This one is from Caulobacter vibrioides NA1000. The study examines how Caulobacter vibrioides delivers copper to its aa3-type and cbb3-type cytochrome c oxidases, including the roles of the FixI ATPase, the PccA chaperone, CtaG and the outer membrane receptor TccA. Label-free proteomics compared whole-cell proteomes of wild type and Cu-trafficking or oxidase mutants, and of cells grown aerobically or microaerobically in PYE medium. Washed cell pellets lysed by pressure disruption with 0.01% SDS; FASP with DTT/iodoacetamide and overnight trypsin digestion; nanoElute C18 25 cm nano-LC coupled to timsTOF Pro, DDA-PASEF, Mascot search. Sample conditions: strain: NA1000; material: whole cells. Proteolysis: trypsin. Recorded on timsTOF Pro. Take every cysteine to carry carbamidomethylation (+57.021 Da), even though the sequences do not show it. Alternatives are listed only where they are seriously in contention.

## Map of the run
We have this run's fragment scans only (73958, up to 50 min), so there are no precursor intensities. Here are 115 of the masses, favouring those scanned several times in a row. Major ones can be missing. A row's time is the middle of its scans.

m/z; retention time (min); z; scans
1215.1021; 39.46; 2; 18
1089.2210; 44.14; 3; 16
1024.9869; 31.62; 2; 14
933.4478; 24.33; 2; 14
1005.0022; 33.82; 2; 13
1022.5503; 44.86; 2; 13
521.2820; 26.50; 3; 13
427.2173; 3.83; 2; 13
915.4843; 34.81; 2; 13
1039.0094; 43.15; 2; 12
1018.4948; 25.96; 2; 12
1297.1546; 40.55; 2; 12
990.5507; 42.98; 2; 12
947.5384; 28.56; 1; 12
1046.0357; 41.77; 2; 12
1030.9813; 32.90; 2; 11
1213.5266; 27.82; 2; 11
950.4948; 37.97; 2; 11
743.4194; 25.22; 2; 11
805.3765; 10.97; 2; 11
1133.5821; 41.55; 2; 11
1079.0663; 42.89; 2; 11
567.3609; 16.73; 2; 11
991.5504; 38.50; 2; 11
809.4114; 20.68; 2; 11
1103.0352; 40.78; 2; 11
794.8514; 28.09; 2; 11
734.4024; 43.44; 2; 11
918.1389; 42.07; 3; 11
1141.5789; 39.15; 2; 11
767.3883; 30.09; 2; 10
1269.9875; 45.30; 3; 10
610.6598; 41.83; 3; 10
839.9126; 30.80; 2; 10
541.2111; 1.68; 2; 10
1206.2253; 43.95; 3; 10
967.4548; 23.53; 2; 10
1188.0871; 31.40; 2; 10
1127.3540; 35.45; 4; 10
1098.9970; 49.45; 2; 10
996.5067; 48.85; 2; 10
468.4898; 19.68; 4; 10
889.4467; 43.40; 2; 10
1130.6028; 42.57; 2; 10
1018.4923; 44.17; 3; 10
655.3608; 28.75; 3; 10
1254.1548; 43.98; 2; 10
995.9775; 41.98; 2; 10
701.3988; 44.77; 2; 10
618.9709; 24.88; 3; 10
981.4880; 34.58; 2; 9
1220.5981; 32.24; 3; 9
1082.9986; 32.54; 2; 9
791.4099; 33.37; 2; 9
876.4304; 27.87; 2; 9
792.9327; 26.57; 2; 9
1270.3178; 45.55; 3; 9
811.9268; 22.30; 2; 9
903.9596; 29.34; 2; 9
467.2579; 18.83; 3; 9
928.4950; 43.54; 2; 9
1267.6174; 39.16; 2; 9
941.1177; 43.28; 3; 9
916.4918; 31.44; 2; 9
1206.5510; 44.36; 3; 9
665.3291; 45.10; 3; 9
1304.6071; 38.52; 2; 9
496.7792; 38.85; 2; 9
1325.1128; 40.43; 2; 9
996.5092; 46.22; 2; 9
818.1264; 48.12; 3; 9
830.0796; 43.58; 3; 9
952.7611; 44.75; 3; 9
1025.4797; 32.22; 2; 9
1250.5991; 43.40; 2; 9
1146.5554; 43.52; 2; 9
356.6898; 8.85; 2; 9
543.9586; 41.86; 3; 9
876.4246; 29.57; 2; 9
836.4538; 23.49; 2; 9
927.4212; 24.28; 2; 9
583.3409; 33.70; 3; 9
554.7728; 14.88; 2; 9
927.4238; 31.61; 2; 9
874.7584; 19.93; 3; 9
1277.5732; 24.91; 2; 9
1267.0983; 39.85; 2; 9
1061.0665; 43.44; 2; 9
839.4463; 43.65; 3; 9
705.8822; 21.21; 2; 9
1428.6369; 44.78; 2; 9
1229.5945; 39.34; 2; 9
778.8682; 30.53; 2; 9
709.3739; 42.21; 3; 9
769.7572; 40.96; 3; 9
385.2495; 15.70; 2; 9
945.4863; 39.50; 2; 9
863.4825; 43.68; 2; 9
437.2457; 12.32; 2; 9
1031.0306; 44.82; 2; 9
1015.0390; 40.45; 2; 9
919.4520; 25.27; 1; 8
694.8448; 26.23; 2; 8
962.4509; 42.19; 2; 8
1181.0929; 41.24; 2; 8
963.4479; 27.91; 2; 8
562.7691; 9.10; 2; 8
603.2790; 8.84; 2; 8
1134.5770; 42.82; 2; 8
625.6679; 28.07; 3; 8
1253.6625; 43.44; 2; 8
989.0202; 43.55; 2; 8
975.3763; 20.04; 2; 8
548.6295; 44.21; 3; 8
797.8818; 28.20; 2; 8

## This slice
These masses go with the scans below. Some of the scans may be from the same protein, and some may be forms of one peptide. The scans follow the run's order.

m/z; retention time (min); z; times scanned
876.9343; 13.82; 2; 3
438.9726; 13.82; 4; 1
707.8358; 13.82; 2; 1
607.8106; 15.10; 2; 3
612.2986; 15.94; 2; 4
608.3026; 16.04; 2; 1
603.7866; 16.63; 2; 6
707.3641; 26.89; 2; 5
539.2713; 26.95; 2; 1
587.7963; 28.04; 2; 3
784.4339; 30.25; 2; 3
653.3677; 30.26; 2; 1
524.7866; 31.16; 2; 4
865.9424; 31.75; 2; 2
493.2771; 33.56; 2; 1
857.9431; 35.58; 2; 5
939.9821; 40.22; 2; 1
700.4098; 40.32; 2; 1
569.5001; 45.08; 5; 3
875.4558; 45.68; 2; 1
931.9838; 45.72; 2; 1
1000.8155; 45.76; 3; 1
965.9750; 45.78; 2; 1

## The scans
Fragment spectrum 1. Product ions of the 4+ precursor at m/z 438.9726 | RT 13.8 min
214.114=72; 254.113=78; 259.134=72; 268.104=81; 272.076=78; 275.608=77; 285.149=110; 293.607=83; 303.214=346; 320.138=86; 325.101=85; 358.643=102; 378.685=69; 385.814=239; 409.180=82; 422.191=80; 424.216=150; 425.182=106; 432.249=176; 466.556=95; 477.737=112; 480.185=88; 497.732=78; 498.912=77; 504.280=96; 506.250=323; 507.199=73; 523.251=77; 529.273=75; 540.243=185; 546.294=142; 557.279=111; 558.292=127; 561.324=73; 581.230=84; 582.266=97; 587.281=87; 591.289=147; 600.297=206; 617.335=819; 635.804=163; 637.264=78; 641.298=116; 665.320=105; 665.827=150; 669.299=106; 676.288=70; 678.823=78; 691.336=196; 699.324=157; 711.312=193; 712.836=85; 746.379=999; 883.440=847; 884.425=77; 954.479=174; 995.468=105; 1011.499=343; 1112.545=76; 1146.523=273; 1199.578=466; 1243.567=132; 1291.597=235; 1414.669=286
Likeliest peptide: AAVPSGASTGAHEANEKR (0.99)
Labelled peaks: 303.214 = y2, 432.249 = y3, 546.294 = y4, 617.335 = y5, 746.379 = y6, 883.440 = y7, 954.479 = y8, 477.737 = y8 2+, 1011.499 = y9, 506.250 = y9 2+, 1112.545 = y10, 1199.578 = y11, 600.297 = y11 2+, 635.804 = y12 2+, 424.216 = y12 3+, 1414.669 = y14, 378.685 = y15 4+, 529.273 = y4-NH3, 497.732 = y9-NH3 2+, 591.289 = y11-H2O 2+, 699.324 = y14-NH3 2+

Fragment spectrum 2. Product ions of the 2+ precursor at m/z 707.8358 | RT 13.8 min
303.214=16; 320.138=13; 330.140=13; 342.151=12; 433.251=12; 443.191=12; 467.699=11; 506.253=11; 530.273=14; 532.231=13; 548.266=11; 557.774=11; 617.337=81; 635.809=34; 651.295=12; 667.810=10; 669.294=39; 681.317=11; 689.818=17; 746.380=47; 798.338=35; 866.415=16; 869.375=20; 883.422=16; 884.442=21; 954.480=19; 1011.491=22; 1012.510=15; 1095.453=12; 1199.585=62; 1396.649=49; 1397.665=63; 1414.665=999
Compared with scan 1, the neutral mass is about 338.20 Da lighter. Recurring here: that scan's y2, y5, y6, y8, y9, y9 2+, y11 and y12 2+.
Likeliest peptide: SGASTGAHEANEKR (0.99)
Labelled peaks: 303.214 = y2, 617.337 = y5, 746.380 = y6, 954.480 = y8, 1011.491 = y9, 506.253 = y9 2+, 1199.585 = y11, 635.809 = y12 2+, 532.231 = b7, 669.294 = b8, 798.338 = b9, 869.375 = b10, 866.415 = y7-NH3, 548.266 = y10-NH3 2+, 443.191 = b6-H2O, 1414.665 = precursor

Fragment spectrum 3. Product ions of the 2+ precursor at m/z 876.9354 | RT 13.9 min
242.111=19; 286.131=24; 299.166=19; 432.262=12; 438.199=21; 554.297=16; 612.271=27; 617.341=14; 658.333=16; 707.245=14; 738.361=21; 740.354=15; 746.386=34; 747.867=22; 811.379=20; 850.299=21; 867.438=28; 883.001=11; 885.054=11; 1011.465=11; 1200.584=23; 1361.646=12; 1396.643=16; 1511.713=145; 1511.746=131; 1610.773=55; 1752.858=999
Likeliest peptide: AAVPSGASTGAHEANEKR (0.90)
Labelled peaks: 432.262 = y3, 617.341 = y5, 746.386 = y6, 1511.713 = y15, 1610.773 = y16, 554.297 = b7, 1396.643 = y14-H2O, 747.867 = y15-NH3 2+

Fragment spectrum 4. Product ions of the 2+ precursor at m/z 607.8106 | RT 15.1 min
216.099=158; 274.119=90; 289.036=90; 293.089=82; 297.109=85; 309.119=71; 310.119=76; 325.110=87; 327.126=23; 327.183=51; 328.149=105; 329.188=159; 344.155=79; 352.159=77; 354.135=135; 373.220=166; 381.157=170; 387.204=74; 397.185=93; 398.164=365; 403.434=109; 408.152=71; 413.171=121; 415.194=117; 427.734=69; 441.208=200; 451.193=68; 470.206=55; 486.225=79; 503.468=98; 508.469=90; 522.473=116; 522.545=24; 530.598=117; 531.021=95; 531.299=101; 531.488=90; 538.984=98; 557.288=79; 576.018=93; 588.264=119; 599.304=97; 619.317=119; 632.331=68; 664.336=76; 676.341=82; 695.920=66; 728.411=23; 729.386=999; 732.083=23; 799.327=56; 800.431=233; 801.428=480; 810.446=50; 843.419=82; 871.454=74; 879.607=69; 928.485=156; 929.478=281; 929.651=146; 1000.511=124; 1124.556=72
Likeliest peptide: TNAGAAPTSAPTR (0.99)
Labelled peaks: 373.220 = y3, 531.299 = y5, 632.331 = y6, 729.386 = y7, 800.431 = y8, 871.454 = y9, 928.485 = y10, 557.288 = y12 2+, 216.099 = b2, 344.155 = b4, 415.194 = b5, 486.225 = b6, 327.126 = b4-NH3, 397.185 = b5-H2O, 398.164 = b5-NH3, 599.304 = precursor-NH3 2+

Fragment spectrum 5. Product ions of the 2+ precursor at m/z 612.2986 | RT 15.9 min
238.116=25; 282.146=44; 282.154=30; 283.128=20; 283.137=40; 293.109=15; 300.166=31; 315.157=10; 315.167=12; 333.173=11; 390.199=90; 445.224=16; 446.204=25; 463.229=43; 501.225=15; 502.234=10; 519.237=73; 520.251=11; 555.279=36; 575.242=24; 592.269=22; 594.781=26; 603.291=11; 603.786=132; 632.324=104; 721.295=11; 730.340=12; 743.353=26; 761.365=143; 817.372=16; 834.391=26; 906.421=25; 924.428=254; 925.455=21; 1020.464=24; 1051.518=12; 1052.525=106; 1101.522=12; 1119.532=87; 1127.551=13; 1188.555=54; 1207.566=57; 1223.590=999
Likeliest peptide: NGKYELEGEGK (0.99)
Labelled peaks: 333.173 = y3, 390.199 = y4, 519.237 = y5, 632.324 = y6, 761.365 = y7, 924.428 = y8, 1052.525 = y9, 555.279 = y10 2+, 300.166 = b3, 463.229 = b4, 592.269 = b5, 834.391 = b7, 1020.464 = b9, 315.167 = y3-H2O, 501.225 = y5-H2O, 743.353 = y7-H2O, 906.421 = y8-H2O, 282.154 = b3-H2O, 283.137 = b3-NH3, 445.224 = b4-H2O, 446.204 = b4-NH3, 575.242 = b5-NH3, 817.372 = b7-NH3, 603.291 = precursor-H2O 2+, 603.786 = precursor-NH3 2+, 1223.590 = precursor

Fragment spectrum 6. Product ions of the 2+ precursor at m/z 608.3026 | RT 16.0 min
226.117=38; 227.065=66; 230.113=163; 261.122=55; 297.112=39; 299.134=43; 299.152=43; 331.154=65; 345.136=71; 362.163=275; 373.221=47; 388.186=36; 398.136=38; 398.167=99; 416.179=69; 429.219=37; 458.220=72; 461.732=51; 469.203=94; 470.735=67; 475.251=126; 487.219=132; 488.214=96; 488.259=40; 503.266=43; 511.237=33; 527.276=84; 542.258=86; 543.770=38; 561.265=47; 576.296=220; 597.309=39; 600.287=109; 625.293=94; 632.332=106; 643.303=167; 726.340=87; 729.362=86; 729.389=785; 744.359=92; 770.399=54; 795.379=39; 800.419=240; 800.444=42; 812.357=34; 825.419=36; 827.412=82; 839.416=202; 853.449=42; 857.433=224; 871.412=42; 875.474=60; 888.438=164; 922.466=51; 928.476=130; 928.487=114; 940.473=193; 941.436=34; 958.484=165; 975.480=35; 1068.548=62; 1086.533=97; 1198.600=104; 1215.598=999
Against scan 4, this peptide measures about 0.98 Da heavier. The peaks in common include scan 4's y3, y6, y7, y8 and y10. Moved by the same mass: scan 4's b4 to 345.136, b5 to 416.179, b6 to 487.219.
Likeliest peptide: TN(deam)AGAAPTSAPTR (0.98)
Labelled peaks: 373.221 = y3, 632.332 = y6, 729.389 = y7, 800.419 = y8, 928.487 = y10, 345.136 = b4, 416.179 = b5, 487.219 = b6, 853.449 = y9-H2O, 398.167 = b5-H2O, 469.203 = b6-H2O, 388.186 = a5, 1215.598 = precursor

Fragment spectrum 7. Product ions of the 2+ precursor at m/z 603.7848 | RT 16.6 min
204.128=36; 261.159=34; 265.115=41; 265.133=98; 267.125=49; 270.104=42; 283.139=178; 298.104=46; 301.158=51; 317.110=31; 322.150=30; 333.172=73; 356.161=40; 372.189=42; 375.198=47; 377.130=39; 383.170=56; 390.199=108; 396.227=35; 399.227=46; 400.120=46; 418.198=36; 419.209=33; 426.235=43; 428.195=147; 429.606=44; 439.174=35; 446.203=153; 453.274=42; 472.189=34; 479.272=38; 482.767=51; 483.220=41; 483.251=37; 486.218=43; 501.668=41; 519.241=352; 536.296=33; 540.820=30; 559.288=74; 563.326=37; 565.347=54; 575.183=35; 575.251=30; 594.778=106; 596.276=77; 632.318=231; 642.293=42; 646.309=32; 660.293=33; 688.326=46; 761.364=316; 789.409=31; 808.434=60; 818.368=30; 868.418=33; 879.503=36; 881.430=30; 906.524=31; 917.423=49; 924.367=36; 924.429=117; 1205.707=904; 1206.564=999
Relative to scan 5, the neutral mass is about 17.03 Da lighter. The peaks in common include that scan's y3, y4, y5, y6, y7 and y8. Shifted by that mass: scan 5's b3 to 283.139, b4 to 446.203, b5 to 575.251.
Likeliest peptide: N(-nh3)GKYELEGEGK (0.65)
Labelled peaks: 333.172 = y3, 390.199 = y4, 519.241 = y5, 632.318 = y6, 761.364 = y7, 924.429 = y8, 283.139 = b3, 446.203 = b4, 575.251 = b5, 688.326 = b6, 372.189 = y4-H2O, 265.133 = b3-H2O, 428.195 = b4-H2O, 594.778 = precursor-H2O 2+, 1206.564 = precursor

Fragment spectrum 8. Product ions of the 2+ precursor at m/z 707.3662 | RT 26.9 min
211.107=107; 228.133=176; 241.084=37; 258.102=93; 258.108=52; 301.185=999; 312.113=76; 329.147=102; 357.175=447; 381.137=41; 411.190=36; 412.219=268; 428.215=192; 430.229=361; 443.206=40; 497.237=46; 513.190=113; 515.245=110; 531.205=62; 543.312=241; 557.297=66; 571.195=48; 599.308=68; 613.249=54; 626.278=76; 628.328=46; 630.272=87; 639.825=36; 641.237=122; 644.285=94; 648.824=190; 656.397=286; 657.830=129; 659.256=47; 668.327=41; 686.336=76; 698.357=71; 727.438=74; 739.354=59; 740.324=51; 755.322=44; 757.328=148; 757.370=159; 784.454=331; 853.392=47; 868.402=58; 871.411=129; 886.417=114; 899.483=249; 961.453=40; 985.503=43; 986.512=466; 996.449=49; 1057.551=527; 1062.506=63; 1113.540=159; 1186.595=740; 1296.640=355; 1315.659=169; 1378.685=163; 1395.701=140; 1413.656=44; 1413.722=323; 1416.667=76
Likeliest peptide: VQEASDGALLEPGK (0.99)
Labelled peaks: 301.185 = y3, 430.229 = y4, 543.312 = y5, 656.397 = y6, 727.438 = y7, 784.454 = y8, 899.483 = y9, 986.512 = y10, 1057.551 = y11, 1186.595 = y12, 657.830 = y13 2+, 228.133 = b2, 357.175 = b3, 428.215 = b4, 515.245 = b5, 630.272 = b6, 871.411 = b9, 1113.540 = b11, 412.219 = y4-H2O, 1296.640 = y13-H2O, 648.824 = y13-H2O 2+, 211.107 = b2-NH3, 411.190 = b4-NH3, 497.237 = b5-H2O, 613.249 = b6-NH3, 740.324 = b8-H2O, 698.357 = precursor-H2O 2+, 1413.722 = precursor, 258.108 = internal-QE, 329.147 = internal-QEA

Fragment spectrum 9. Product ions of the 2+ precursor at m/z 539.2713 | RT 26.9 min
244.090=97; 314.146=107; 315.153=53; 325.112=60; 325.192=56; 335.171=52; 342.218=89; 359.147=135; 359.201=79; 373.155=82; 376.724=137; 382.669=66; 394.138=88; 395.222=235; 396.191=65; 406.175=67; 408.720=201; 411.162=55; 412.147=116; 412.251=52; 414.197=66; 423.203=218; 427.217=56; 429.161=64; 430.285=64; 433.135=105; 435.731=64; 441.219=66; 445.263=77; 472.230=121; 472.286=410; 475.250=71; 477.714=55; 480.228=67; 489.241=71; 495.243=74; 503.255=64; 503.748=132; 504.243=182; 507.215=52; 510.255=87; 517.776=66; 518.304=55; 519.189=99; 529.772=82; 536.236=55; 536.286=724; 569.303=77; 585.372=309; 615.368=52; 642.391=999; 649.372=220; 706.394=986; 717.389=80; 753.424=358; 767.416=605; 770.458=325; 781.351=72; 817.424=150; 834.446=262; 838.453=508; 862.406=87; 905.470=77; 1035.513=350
Likeliest peptide: DGAQGLLTM(ox)R (0.99)
Labelled peaks: 423.203 = y3, 536.286 = y4, 649.372 = y5, 325.192 = y5 2+, 706.394 = y6, 834.446 = y7, 905.470 = y8, 244.090 = b3, 359.201 = y3-CH4SO, 406.175 = y3-NH3, 472.286 = y4-CH4SO, 585.372 = y5-CH4SO, 642.391 = y6-CH4SO, 770.458 = y7-CH4SO, 817.424 = y7-NH3, 408.720 = y7-H2O 2+, 411.162 = b5-H2O, 412.147 = b5-NH3, 314.146 = internal-GAQG

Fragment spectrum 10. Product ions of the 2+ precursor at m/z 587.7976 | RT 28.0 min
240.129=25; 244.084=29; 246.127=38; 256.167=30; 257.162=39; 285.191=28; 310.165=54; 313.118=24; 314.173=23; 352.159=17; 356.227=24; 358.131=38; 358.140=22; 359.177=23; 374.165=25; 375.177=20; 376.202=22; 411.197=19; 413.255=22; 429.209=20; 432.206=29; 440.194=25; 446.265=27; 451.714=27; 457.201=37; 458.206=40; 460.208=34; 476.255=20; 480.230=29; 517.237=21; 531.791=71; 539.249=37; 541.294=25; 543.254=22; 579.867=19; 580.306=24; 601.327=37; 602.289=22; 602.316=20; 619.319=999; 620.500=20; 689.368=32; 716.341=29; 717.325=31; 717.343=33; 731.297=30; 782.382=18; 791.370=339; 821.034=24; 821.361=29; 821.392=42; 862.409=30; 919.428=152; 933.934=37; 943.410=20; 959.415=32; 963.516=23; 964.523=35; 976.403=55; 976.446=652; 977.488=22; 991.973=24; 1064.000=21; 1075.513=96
Likeliest peptide: VVGGAGDPFEAR (0.99)
Labelled peaks: 619.319 = y5, 791.370 = y7, 862.409 = y8, 919.428 = y9, 460.208 = y9 2+, 976.446 = y10, 1075.513 = y11, 256.167 = b3, 602.289 = y5-NH3, 716.341 = y6-H2O, 717.325 = y6-NH3, 959.415 = y10-NH3, 782.382 = b9-H2O

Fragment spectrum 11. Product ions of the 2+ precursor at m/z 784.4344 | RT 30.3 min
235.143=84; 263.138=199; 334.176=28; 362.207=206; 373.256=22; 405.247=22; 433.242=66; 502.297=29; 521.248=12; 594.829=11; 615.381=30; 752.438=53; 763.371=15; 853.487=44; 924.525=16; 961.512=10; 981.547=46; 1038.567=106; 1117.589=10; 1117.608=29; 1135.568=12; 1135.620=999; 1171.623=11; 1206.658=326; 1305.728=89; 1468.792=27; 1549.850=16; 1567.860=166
Likeliest peptide: VYVAPGGATHLEVVR (0.99)
Labelled peaks: 373.256 = y3, 502.297 = y4, 615.381 = y5, 752.438 = y6, 853.487 = y7, 924.525 = y8, 981.547 = y9, 1038.567 = y10, 1135.620 = y11, 1206.658 = y12, 1305.728 = y13, 1468.792 = y14, 263.138 = b2, 362.207 = b3, 433.242 = b4, 1117.608 = y11-H2O, 594.829 = y12-H2O 2+, 235.143 = a2, 405.247 = a4, 1567.860 = precursor, 334.176 = internal-YVA, 521.248 = internal-PGGATH

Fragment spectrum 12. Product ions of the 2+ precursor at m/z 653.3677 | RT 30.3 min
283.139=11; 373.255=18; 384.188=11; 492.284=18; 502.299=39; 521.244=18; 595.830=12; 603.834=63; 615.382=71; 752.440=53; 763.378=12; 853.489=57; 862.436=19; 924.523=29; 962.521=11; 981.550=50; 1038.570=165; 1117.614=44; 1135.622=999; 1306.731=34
Relative to scan 11, the neutral mass is about 262.13 Da lighter. Recurring here: that scan's y4, y5, y6, y7, y8, y9, y10 and y11.
Likeliest peptide: VAPGGATHLEVVR (0.99)
Labelled peaks: 373.255 = y3, 502.299 = y4, 615.382 = y5, 752.440 = y6, 853.489 = y7, 924.523 = y8, 981.550 = y9, 1038.570 = y10, 1135.622 = y11, 603.834 = y12 2+, 1117.614 = y11-H2O, 283.139 = internal-APGG, 384.188 = internal-PGGAT, 521.244 = internal-PGGATH

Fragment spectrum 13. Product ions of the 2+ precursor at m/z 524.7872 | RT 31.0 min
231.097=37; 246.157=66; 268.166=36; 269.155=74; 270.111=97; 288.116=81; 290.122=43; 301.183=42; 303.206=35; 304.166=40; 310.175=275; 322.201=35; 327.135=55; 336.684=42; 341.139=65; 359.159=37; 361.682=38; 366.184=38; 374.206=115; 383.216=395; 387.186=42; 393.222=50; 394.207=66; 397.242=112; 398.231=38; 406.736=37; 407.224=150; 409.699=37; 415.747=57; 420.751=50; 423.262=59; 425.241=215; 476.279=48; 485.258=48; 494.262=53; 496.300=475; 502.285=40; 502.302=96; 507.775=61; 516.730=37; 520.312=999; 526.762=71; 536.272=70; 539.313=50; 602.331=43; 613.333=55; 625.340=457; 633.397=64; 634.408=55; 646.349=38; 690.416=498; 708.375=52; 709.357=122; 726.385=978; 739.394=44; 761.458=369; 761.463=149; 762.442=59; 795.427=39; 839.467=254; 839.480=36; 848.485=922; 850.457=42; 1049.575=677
Likeliest peptide: AESAGLPLYK (0.99)
Labelled peaks: 310.175 = y2, 423.262 = y3, 520.312 = y4, 633.397 = y5, 690.416 = y6, 761.458 = y7, 848.485 = y8, 288.116 = b3, 359.159 = b4, 739.394 = b8, 502.302 = y4-H2O, 415.747 = y8-H2O 2+, 270.111 = b3-H2O, 341.139 = b4-H2O, 268.166 = internal-GLP, 374.206 = internal-PLY

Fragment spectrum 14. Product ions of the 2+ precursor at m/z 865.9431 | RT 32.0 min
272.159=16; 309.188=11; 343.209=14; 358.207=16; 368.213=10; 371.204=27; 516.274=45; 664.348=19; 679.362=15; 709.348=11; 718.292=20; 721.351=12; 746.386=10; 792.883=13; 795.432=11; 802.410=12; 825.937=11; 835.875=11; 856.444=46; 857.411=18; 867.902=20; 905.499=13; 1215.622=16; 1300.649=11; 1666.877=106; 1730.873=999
Likeliest peptide: RVDNLM(ox)IELDGTPNK (0.90)
Labelled peaks: 358.207 = y3, 516.274 = y5, 371.204 = b3, 1215.622 = b10, 792.883 = b14 2+, 343.209 = a3, 857.411 = precursor-NH3 2+, 1730.873 = precursor

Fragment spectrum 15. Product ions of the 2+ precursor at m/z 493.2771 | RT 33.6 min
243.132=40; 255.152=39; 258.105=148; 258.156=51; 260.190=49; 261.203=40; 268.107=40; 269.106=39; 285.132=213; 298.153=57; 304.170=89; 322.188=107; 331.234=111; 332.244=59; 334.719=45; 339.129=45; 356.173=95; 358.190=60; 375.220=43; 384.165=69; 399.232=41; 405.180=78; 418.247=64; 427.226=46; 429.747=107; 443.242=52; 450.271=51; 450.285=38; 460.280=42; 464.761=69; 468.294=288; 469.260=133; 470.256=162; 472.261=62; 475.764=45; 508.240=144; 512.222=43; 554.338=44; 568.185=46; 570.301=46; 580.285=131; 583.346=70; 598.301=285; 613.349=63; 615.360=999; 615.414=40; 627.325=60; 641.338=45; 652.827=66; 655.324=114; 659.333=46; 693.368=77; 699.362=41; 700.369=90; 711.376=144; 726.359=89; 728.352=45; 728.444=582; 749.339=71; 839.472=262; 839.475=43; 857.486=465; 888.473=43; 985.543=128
Likeliest peptide: GAEIFHALK (0.99)
Labelled peaks: 331.234 = y3, 468.294 = y4, 615.360 = y5, 728.444 = y6, 857.486 = y7, 464.761 = y8 2+, 258.105 = b3, 655.324 = b6, 726.359 = b7, 450.285 = y4-H2O, 839.475 = y7-H2O, 627.325 = a6, 985.543 = precursor, 243.132 = internal-EI, 285.132 = internal-FH, 322.188 = internal-HAL, 356.173 = internal-FHA

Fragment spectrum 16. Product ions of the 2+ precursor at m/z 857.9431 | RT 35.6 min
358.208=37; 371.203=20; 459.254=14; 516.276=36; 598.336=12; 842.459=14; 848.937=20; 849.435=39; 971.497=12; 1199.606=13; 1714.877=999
Relative to scan 14, the neutral mass is about 16.00 Da lighter. Shared peaks include that scan's b3, y3 and y5. Shifted by that mass: that scan's b10 to 1199.606.
Likeliest peptide: RVDNLMIELDGTPNK (0.99)
Labelled peaks: 358.208 = y3, 459.254 = y4, 516.276 = y5, 371.203 = b3, 598.336 = b5, 842.459 = b7, 971.497 = b8, 1199.606 = b10, 848.937 = precursor-H2O 2+, 849.435 = precursor-NH3 2+, 1714.877 = precursor

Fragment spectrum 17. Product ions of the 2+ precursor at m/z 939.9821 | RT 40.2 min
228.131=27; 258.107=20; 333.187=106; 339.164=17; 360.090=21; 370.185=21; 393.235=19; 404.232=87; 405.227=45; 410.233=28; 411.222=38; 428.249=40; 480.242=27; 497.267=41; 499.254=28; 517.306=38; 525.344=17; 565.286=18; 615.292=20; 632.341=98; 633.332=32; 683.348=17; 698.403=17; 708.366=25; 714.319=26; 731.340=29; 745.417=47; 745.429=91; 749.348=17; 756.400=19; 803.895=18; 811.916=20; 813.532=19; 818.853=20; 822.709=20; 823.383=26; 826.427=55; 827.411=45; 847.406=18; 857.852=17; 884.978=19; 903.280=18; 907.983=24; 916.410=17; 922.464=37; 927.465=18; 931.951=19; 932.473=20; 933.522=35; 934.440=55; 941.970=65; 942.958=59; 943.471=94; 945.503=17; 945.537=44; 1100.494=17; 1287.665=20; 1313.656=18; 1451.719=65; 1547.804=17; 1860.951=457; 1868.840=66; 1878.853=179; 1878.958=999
Likeliest peptide: QVSLSSM(ox)GQSILDLASAR (0.99)
Labelled peaks: 333.187 = y3, 404.232 = y4, 517.306 = y5, 632.341 = y6, 745.417 = y7, 945.537 = y9, 1451.719 = y14, 826.427 = y16 2+, 228.131 = b2, 428.249 = b4, 749.348 = b7, 934.440 = b9, 1547.804 = y15-NH3, 410.233 = b4-H2O, 411.222 = b4-NH3, 497.267 = b5-H2O, 731.340 = b7-H2O, 916.410 = b9-H2O, 907.983 = precursor-CH4SO 2+, 1878.958 = precursor

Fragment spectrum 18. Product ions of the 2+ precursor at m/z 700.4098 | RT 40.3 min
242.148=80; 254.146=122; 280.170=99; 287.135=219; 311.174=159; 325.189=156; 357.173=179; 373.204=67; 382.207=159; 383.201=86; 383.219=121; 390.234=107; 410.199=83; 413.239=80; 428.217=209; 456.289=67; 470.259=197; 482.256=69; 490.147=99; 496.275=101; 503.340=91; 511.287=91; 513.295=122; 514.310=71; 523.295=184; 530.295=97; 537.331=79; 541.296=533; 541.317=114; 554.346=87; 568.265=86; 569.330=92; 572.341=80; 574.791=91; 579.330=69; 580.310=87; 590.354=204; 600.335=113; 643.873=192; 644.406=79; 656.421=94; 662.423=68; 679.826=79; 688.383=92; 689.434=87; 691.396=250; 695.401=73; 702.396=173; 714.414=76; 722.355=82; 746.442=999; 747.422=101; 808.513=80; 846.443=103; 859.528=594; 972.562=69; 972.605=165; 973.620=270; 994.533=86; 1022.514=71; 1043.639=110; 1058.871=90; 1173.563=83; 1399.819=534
Likeliest peptide: LGAN(deam)AILGVSLATAK (0.98)
Labelled peaks: 390.234 = y4, 590.354 = y6, 746.442 = y8, 859.528 = y9, 972.605 = y10, 1043.639 = y11, 643.873 = y14 2+, 242.148 = b3, 357.173 = b4, 428.217 = b5, 541.296 = b6, 373.204 = y4-NH3, 572.341 = y6-H2O, 410.199 = b5-H2O, 523.295 = b6-H2O, 691.396 = precursor-H2O 2+, 1399.819 = precursor, 413.239 = internal-N(deam)AIL

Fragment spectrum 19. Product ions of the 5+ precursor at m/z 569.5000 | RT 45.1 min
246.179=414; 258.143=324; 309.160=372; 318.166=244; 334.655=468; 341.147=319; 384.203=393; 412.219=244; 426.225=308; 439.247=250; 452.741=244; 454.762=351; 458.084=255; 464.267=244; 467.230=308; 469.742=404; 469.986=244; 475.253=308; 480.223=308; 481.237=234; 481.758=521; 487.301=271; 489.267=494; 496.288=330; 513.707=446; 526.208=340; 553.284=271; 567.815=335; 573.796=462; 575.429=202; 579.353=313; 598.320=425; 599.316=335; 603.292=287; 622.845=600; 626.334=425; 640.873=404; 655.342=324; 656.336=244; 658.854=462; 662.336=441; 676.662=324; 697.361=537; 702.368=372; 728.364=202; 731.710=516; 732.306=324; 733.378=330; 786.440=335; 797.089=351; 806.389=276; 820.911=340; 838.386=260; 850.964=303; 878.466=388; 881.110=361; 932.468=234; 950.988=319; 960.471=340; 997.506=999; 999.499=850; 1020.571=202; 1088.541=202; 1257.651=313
Likeliest peptide: LVAGDPVSGHRPSVDVLFNSVAHAVGDK (0.90)
Labelled peaks: 489.267 = y5, 626.334 = y6, 697.361 = y7, 997.506 = y10, 1257.651 = y12, 553.284 = y16 3+, 702.368 = y20 3+, 820.911 = y16-NH3 2+

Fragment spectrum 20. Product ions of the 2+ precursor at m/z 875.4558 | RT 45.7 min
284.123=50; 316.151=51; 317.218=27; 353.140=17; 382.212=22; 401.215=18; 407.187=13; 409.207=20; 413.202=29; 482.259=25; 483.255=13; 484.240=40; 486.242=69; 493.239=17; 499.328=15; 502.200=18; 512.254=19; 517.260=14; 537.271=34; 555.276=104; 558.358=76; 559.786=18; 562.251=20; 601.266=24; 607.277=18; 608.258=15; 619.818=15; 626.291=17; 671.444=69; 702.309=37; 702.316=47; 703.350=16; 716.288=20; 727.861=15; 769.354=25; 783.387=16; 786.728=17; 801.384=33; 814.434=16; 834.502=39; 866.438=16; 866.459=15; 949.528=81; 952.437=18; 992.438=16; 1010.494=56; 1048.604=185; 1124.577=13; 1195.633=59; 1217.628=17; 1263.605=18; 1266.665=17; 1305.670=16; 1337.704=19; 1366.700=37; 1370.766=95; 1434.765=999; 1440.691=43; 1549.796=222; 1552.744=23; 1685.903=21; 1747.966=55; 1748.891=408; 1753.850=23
Likeliest peptide: SLDPAAM(ox)VDYLAGLVAK (0.99)
Labelled peaks: 317.218 = y3, 558.358 = y6, 671.444 = y7, 834.502 = y8, 949.528 = y9, 1048.604 = y10, 1195.633 = y11, 1266.665 = y12, 1337.704 = y13, 1434.765 = y14, 1549.796 = y15, 316.151 = b3, 413.202 = b4, 484.240 = b5, 555.276 = b6, 702.309 = b7, 801.384 = b8, 1263.605 = b12, 1370.766 = y14-CH4SO, 537.271 = b6-H2O, 866.459 = precursor-H2O 2+, 284.123 = internal-DPA, 601.266 = internal-PAAM(ox)VD

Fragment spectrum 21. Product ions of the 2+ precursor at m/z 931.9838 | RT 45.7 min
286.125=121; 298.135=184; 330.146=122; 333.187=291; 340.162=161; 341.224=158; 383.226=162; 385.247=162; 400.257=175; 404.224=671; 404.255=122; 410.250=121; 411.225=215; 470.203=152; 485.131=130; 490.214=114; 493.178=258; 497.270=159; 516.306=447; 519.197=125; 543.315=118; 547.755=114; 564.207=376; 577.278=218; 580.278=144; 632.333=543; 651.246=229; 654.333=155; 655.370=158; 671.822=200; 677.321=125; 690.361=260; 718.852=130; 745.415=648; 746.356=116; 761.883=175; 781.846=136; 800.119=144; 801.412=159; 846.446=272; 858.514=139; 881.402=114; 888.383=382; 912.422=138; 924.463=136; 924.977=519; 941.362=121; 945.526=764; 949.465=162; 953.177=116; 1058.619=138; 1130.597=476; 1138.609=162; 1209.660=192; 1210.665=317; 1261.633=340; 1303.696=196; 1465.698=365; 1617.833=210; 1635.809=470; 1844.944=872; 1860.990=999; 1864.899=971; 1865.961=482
Compared with scan 17, this peptide measures about 16.00 Da lighter. The peaks in common include that scan's y3, y4, y6, y7 and y9.
Likeliest peptide: QVSLSSMGQSILDLASAR (0.99)
Labelled peaks: 333.187 = y3, 404.224 = y4, 632.333 = y6, 745.415 = y7, 858.514 = y8, 945.526 = y9, 1130.597 = y11, 1261.633 = y12, 1635.809 = y16, 1617.833 = b16, 298.135 = b3-NH3, 411.225 = b4-NH3, 497.270 = b5-H2O

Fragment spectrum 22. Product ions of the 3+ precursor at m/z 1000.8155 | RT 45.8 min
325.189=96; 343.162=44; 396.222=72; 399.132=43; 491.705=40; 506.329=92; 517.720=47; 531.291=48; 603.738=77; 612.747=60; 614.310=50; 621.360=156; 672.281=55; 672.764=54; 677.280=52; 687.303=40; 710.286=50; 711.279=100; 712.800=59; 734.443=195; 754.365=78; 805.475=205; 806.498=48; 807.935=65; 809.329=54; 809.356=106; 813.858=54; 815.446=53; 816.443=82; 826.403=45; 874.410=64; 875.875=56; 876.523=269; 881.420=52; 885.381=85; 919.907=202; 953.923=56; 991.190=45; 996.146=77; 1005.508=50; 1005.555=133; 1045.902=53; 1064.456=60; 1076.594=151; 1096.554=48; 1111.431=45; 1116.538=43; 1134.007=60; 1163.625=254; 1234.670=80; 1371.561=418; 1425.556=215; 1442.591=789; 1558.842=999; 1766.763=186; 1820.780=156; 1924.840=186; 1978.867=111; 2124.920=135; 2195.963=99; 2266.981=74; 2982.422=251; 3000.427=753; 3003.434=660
Likeliest peptide: DAGHNTNVGDEGGFAPNLASAEAALDFIVK (0.90)
Labelled peaks: 506.329 = y4, 621.360 = y5, 734.443 = y6, 805.475 = y7, 876.523 = y8, 1005.555 = y9, 1076.594 = y10, 1163.625 = y11, 1234.670 = y12, 1558.842 = y15, 815.446 = y16 2+, 1096.554 = y22 2+, 710.286 = b7, 809.356 = b8, 612.747 = b13 2+, 1371.561 = b14, 1442.591 = b15, 1766.763 = b18, 1924.840 = b20, 2124.920 = b22, 2195.963 = b23, 2266.981 = b24, 1134.007 = b24 2+, 603.738 = b13-H2O 2+, 677.280 = b14-H2O 2+, 1425.556 = b15-NH3, 712.800 = b15-H2O 2+, 1820.780 = b19-NH3, 953.923 = b20-H2O 2+, 1978.867 = b21-NH3, 3000.427 = precursor, 325.189 = internal-PNL, 343.162 = internal-AEAA, 396.222 = internal-APNL

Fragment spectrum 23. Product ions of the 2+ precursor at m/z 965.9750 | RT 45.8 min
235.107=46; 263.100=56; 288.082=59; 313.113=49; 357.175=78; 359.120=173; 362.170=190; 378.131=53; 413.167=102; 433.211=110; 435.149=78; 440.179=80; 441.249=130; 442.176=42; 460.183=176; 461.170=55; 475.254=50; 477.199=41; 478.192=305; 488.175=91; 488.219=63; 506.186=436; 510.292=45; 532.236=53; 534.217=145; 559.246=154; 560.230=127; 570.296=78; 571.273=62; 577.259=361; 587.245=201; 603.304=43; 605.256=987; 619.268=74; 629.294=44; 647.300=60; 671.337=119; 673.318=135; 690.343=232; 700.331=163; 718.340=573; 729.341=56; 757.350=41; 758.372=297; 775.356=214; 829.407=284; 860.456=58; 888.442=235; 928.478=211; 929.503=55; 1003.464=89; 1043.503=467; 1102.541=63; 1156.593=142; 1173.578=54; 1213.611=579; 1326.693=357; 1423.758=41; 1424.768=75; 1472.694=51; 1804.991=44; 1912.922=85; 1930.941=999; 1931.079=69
Likeliest peptide: AGDDFVLGLDVASTEFFK (0.99)
Labelled peaks: 441.249 = y3, 570.296 = y4, 671.337 = y5, 758.372 = y6, 829.407 = y7, 928.478 = y8, 1043.503 = y9, 1156.593 = y10, 1213.611 = y11, 1326.693 = y12, 359.120 = b4, 506.186 = b5, 605.256 = b6, 718.340 = b7, 775.356 = b8, 888.442 = b9, 1003.464 = b10, 1102.541 = b11, 1173.578 = b12, 488.175 = b5-H2O, 587.245 = b6-H2O, 700.331 = b7-H2O, 757.350 = b8-H2O, 1472.694 = b15-H2O, 478.192 = a5, 577.259 = a6, 690.343 = a7, 860.456 = a9, 1930.941 = precursor, 235.107 = internal-DF-CO, 263.100 = internal-DF, 288.082 = internal-GDD, 362.170 = internal-DFV, 378.131 = internal-DDF, 435.149 = internal-GDDF, 475.254 = internal-DFVL, 477.199 = internal-DDFV

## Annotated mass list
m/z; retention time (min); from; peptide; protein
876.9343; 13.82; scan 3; AAVPSGASTGAHEANEKR; eno
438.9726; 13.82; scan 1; AAVPSGASTGAHEANEKR; eno
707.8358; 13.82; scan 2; SGASTGAHEANEKR; eno
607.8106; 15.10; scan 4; TNAGAAPTSAPTR; cheB1
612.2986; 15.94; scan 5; NGKYELEGEGK; eno
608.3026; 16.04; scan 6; TN(deam)AGAAPTSAPTR; cheB1
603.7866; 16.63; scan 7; N(-nh3)GKYELEGEGK (uncertain); eno, if the peptide is right
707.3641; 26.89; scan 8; VQEASDGALLEPGK; cheB1
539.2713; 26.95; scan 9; DGAQGLLTM(ox)R; cheB1
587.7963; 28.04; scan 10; VVGGAGDPFEAR; cheB1
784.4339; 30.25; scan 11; VYVAPGGATHLEVVR; cheB1
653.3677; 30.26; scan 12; VAPGGATHLEVVR; cheB1
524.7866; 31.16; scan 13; AESAGLPLYK; eno
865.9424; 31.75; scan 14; RVDNLM(ox)IELDGTPNK; eno
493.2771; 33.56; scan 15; GAEIFHALK; eno
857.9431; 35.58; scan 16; RVDNLMIELDGTPNK; eno
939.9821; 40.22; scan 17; QVSLSSM(ox)GQSILDLASAR; cheB1
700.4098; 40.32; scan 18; LGAN(deam)AILGVSLATAK; eno
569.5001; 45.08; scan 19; LVAGDPVSGHRPSVDVLFNSVAHAVGDK; cheB1
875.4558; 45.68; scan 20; SLDPAAM(ox)VDYLAGLVAK; eno
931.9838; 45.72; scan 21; QVSLSSMGQSILDLASAR; cheB1
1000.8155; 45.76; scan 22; DAGHNTNVGDEGGFAPNLASAEAALDFIVK; eno
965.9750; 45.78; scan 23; AGDDFVLGLDVASTEFFK; eno

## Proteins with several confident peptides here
- Scans 1, 2, 3, 5, 13, 14, 15, 16, 18, 20, 22 and 23: 10 peptides of Enolase (eno, B8GW68). These scans cover residues 35-52, 89-103, 106-120, 123-132, 182-190, 195-224 and 233-278 of its 426 residues. Scan 7 may belong here too.
- Scans 4, 6, 8, 9, 10, 11, 12, 17, 19 and 21: 8 peptides of Protein-glutamate methylesterase/protein-glutamine glutaminase 1 (cheB1, O87717). These scans cover residues 31-42, 135-147, 210-238, 246-273, 285-294 and 326-343 of its 344 residues.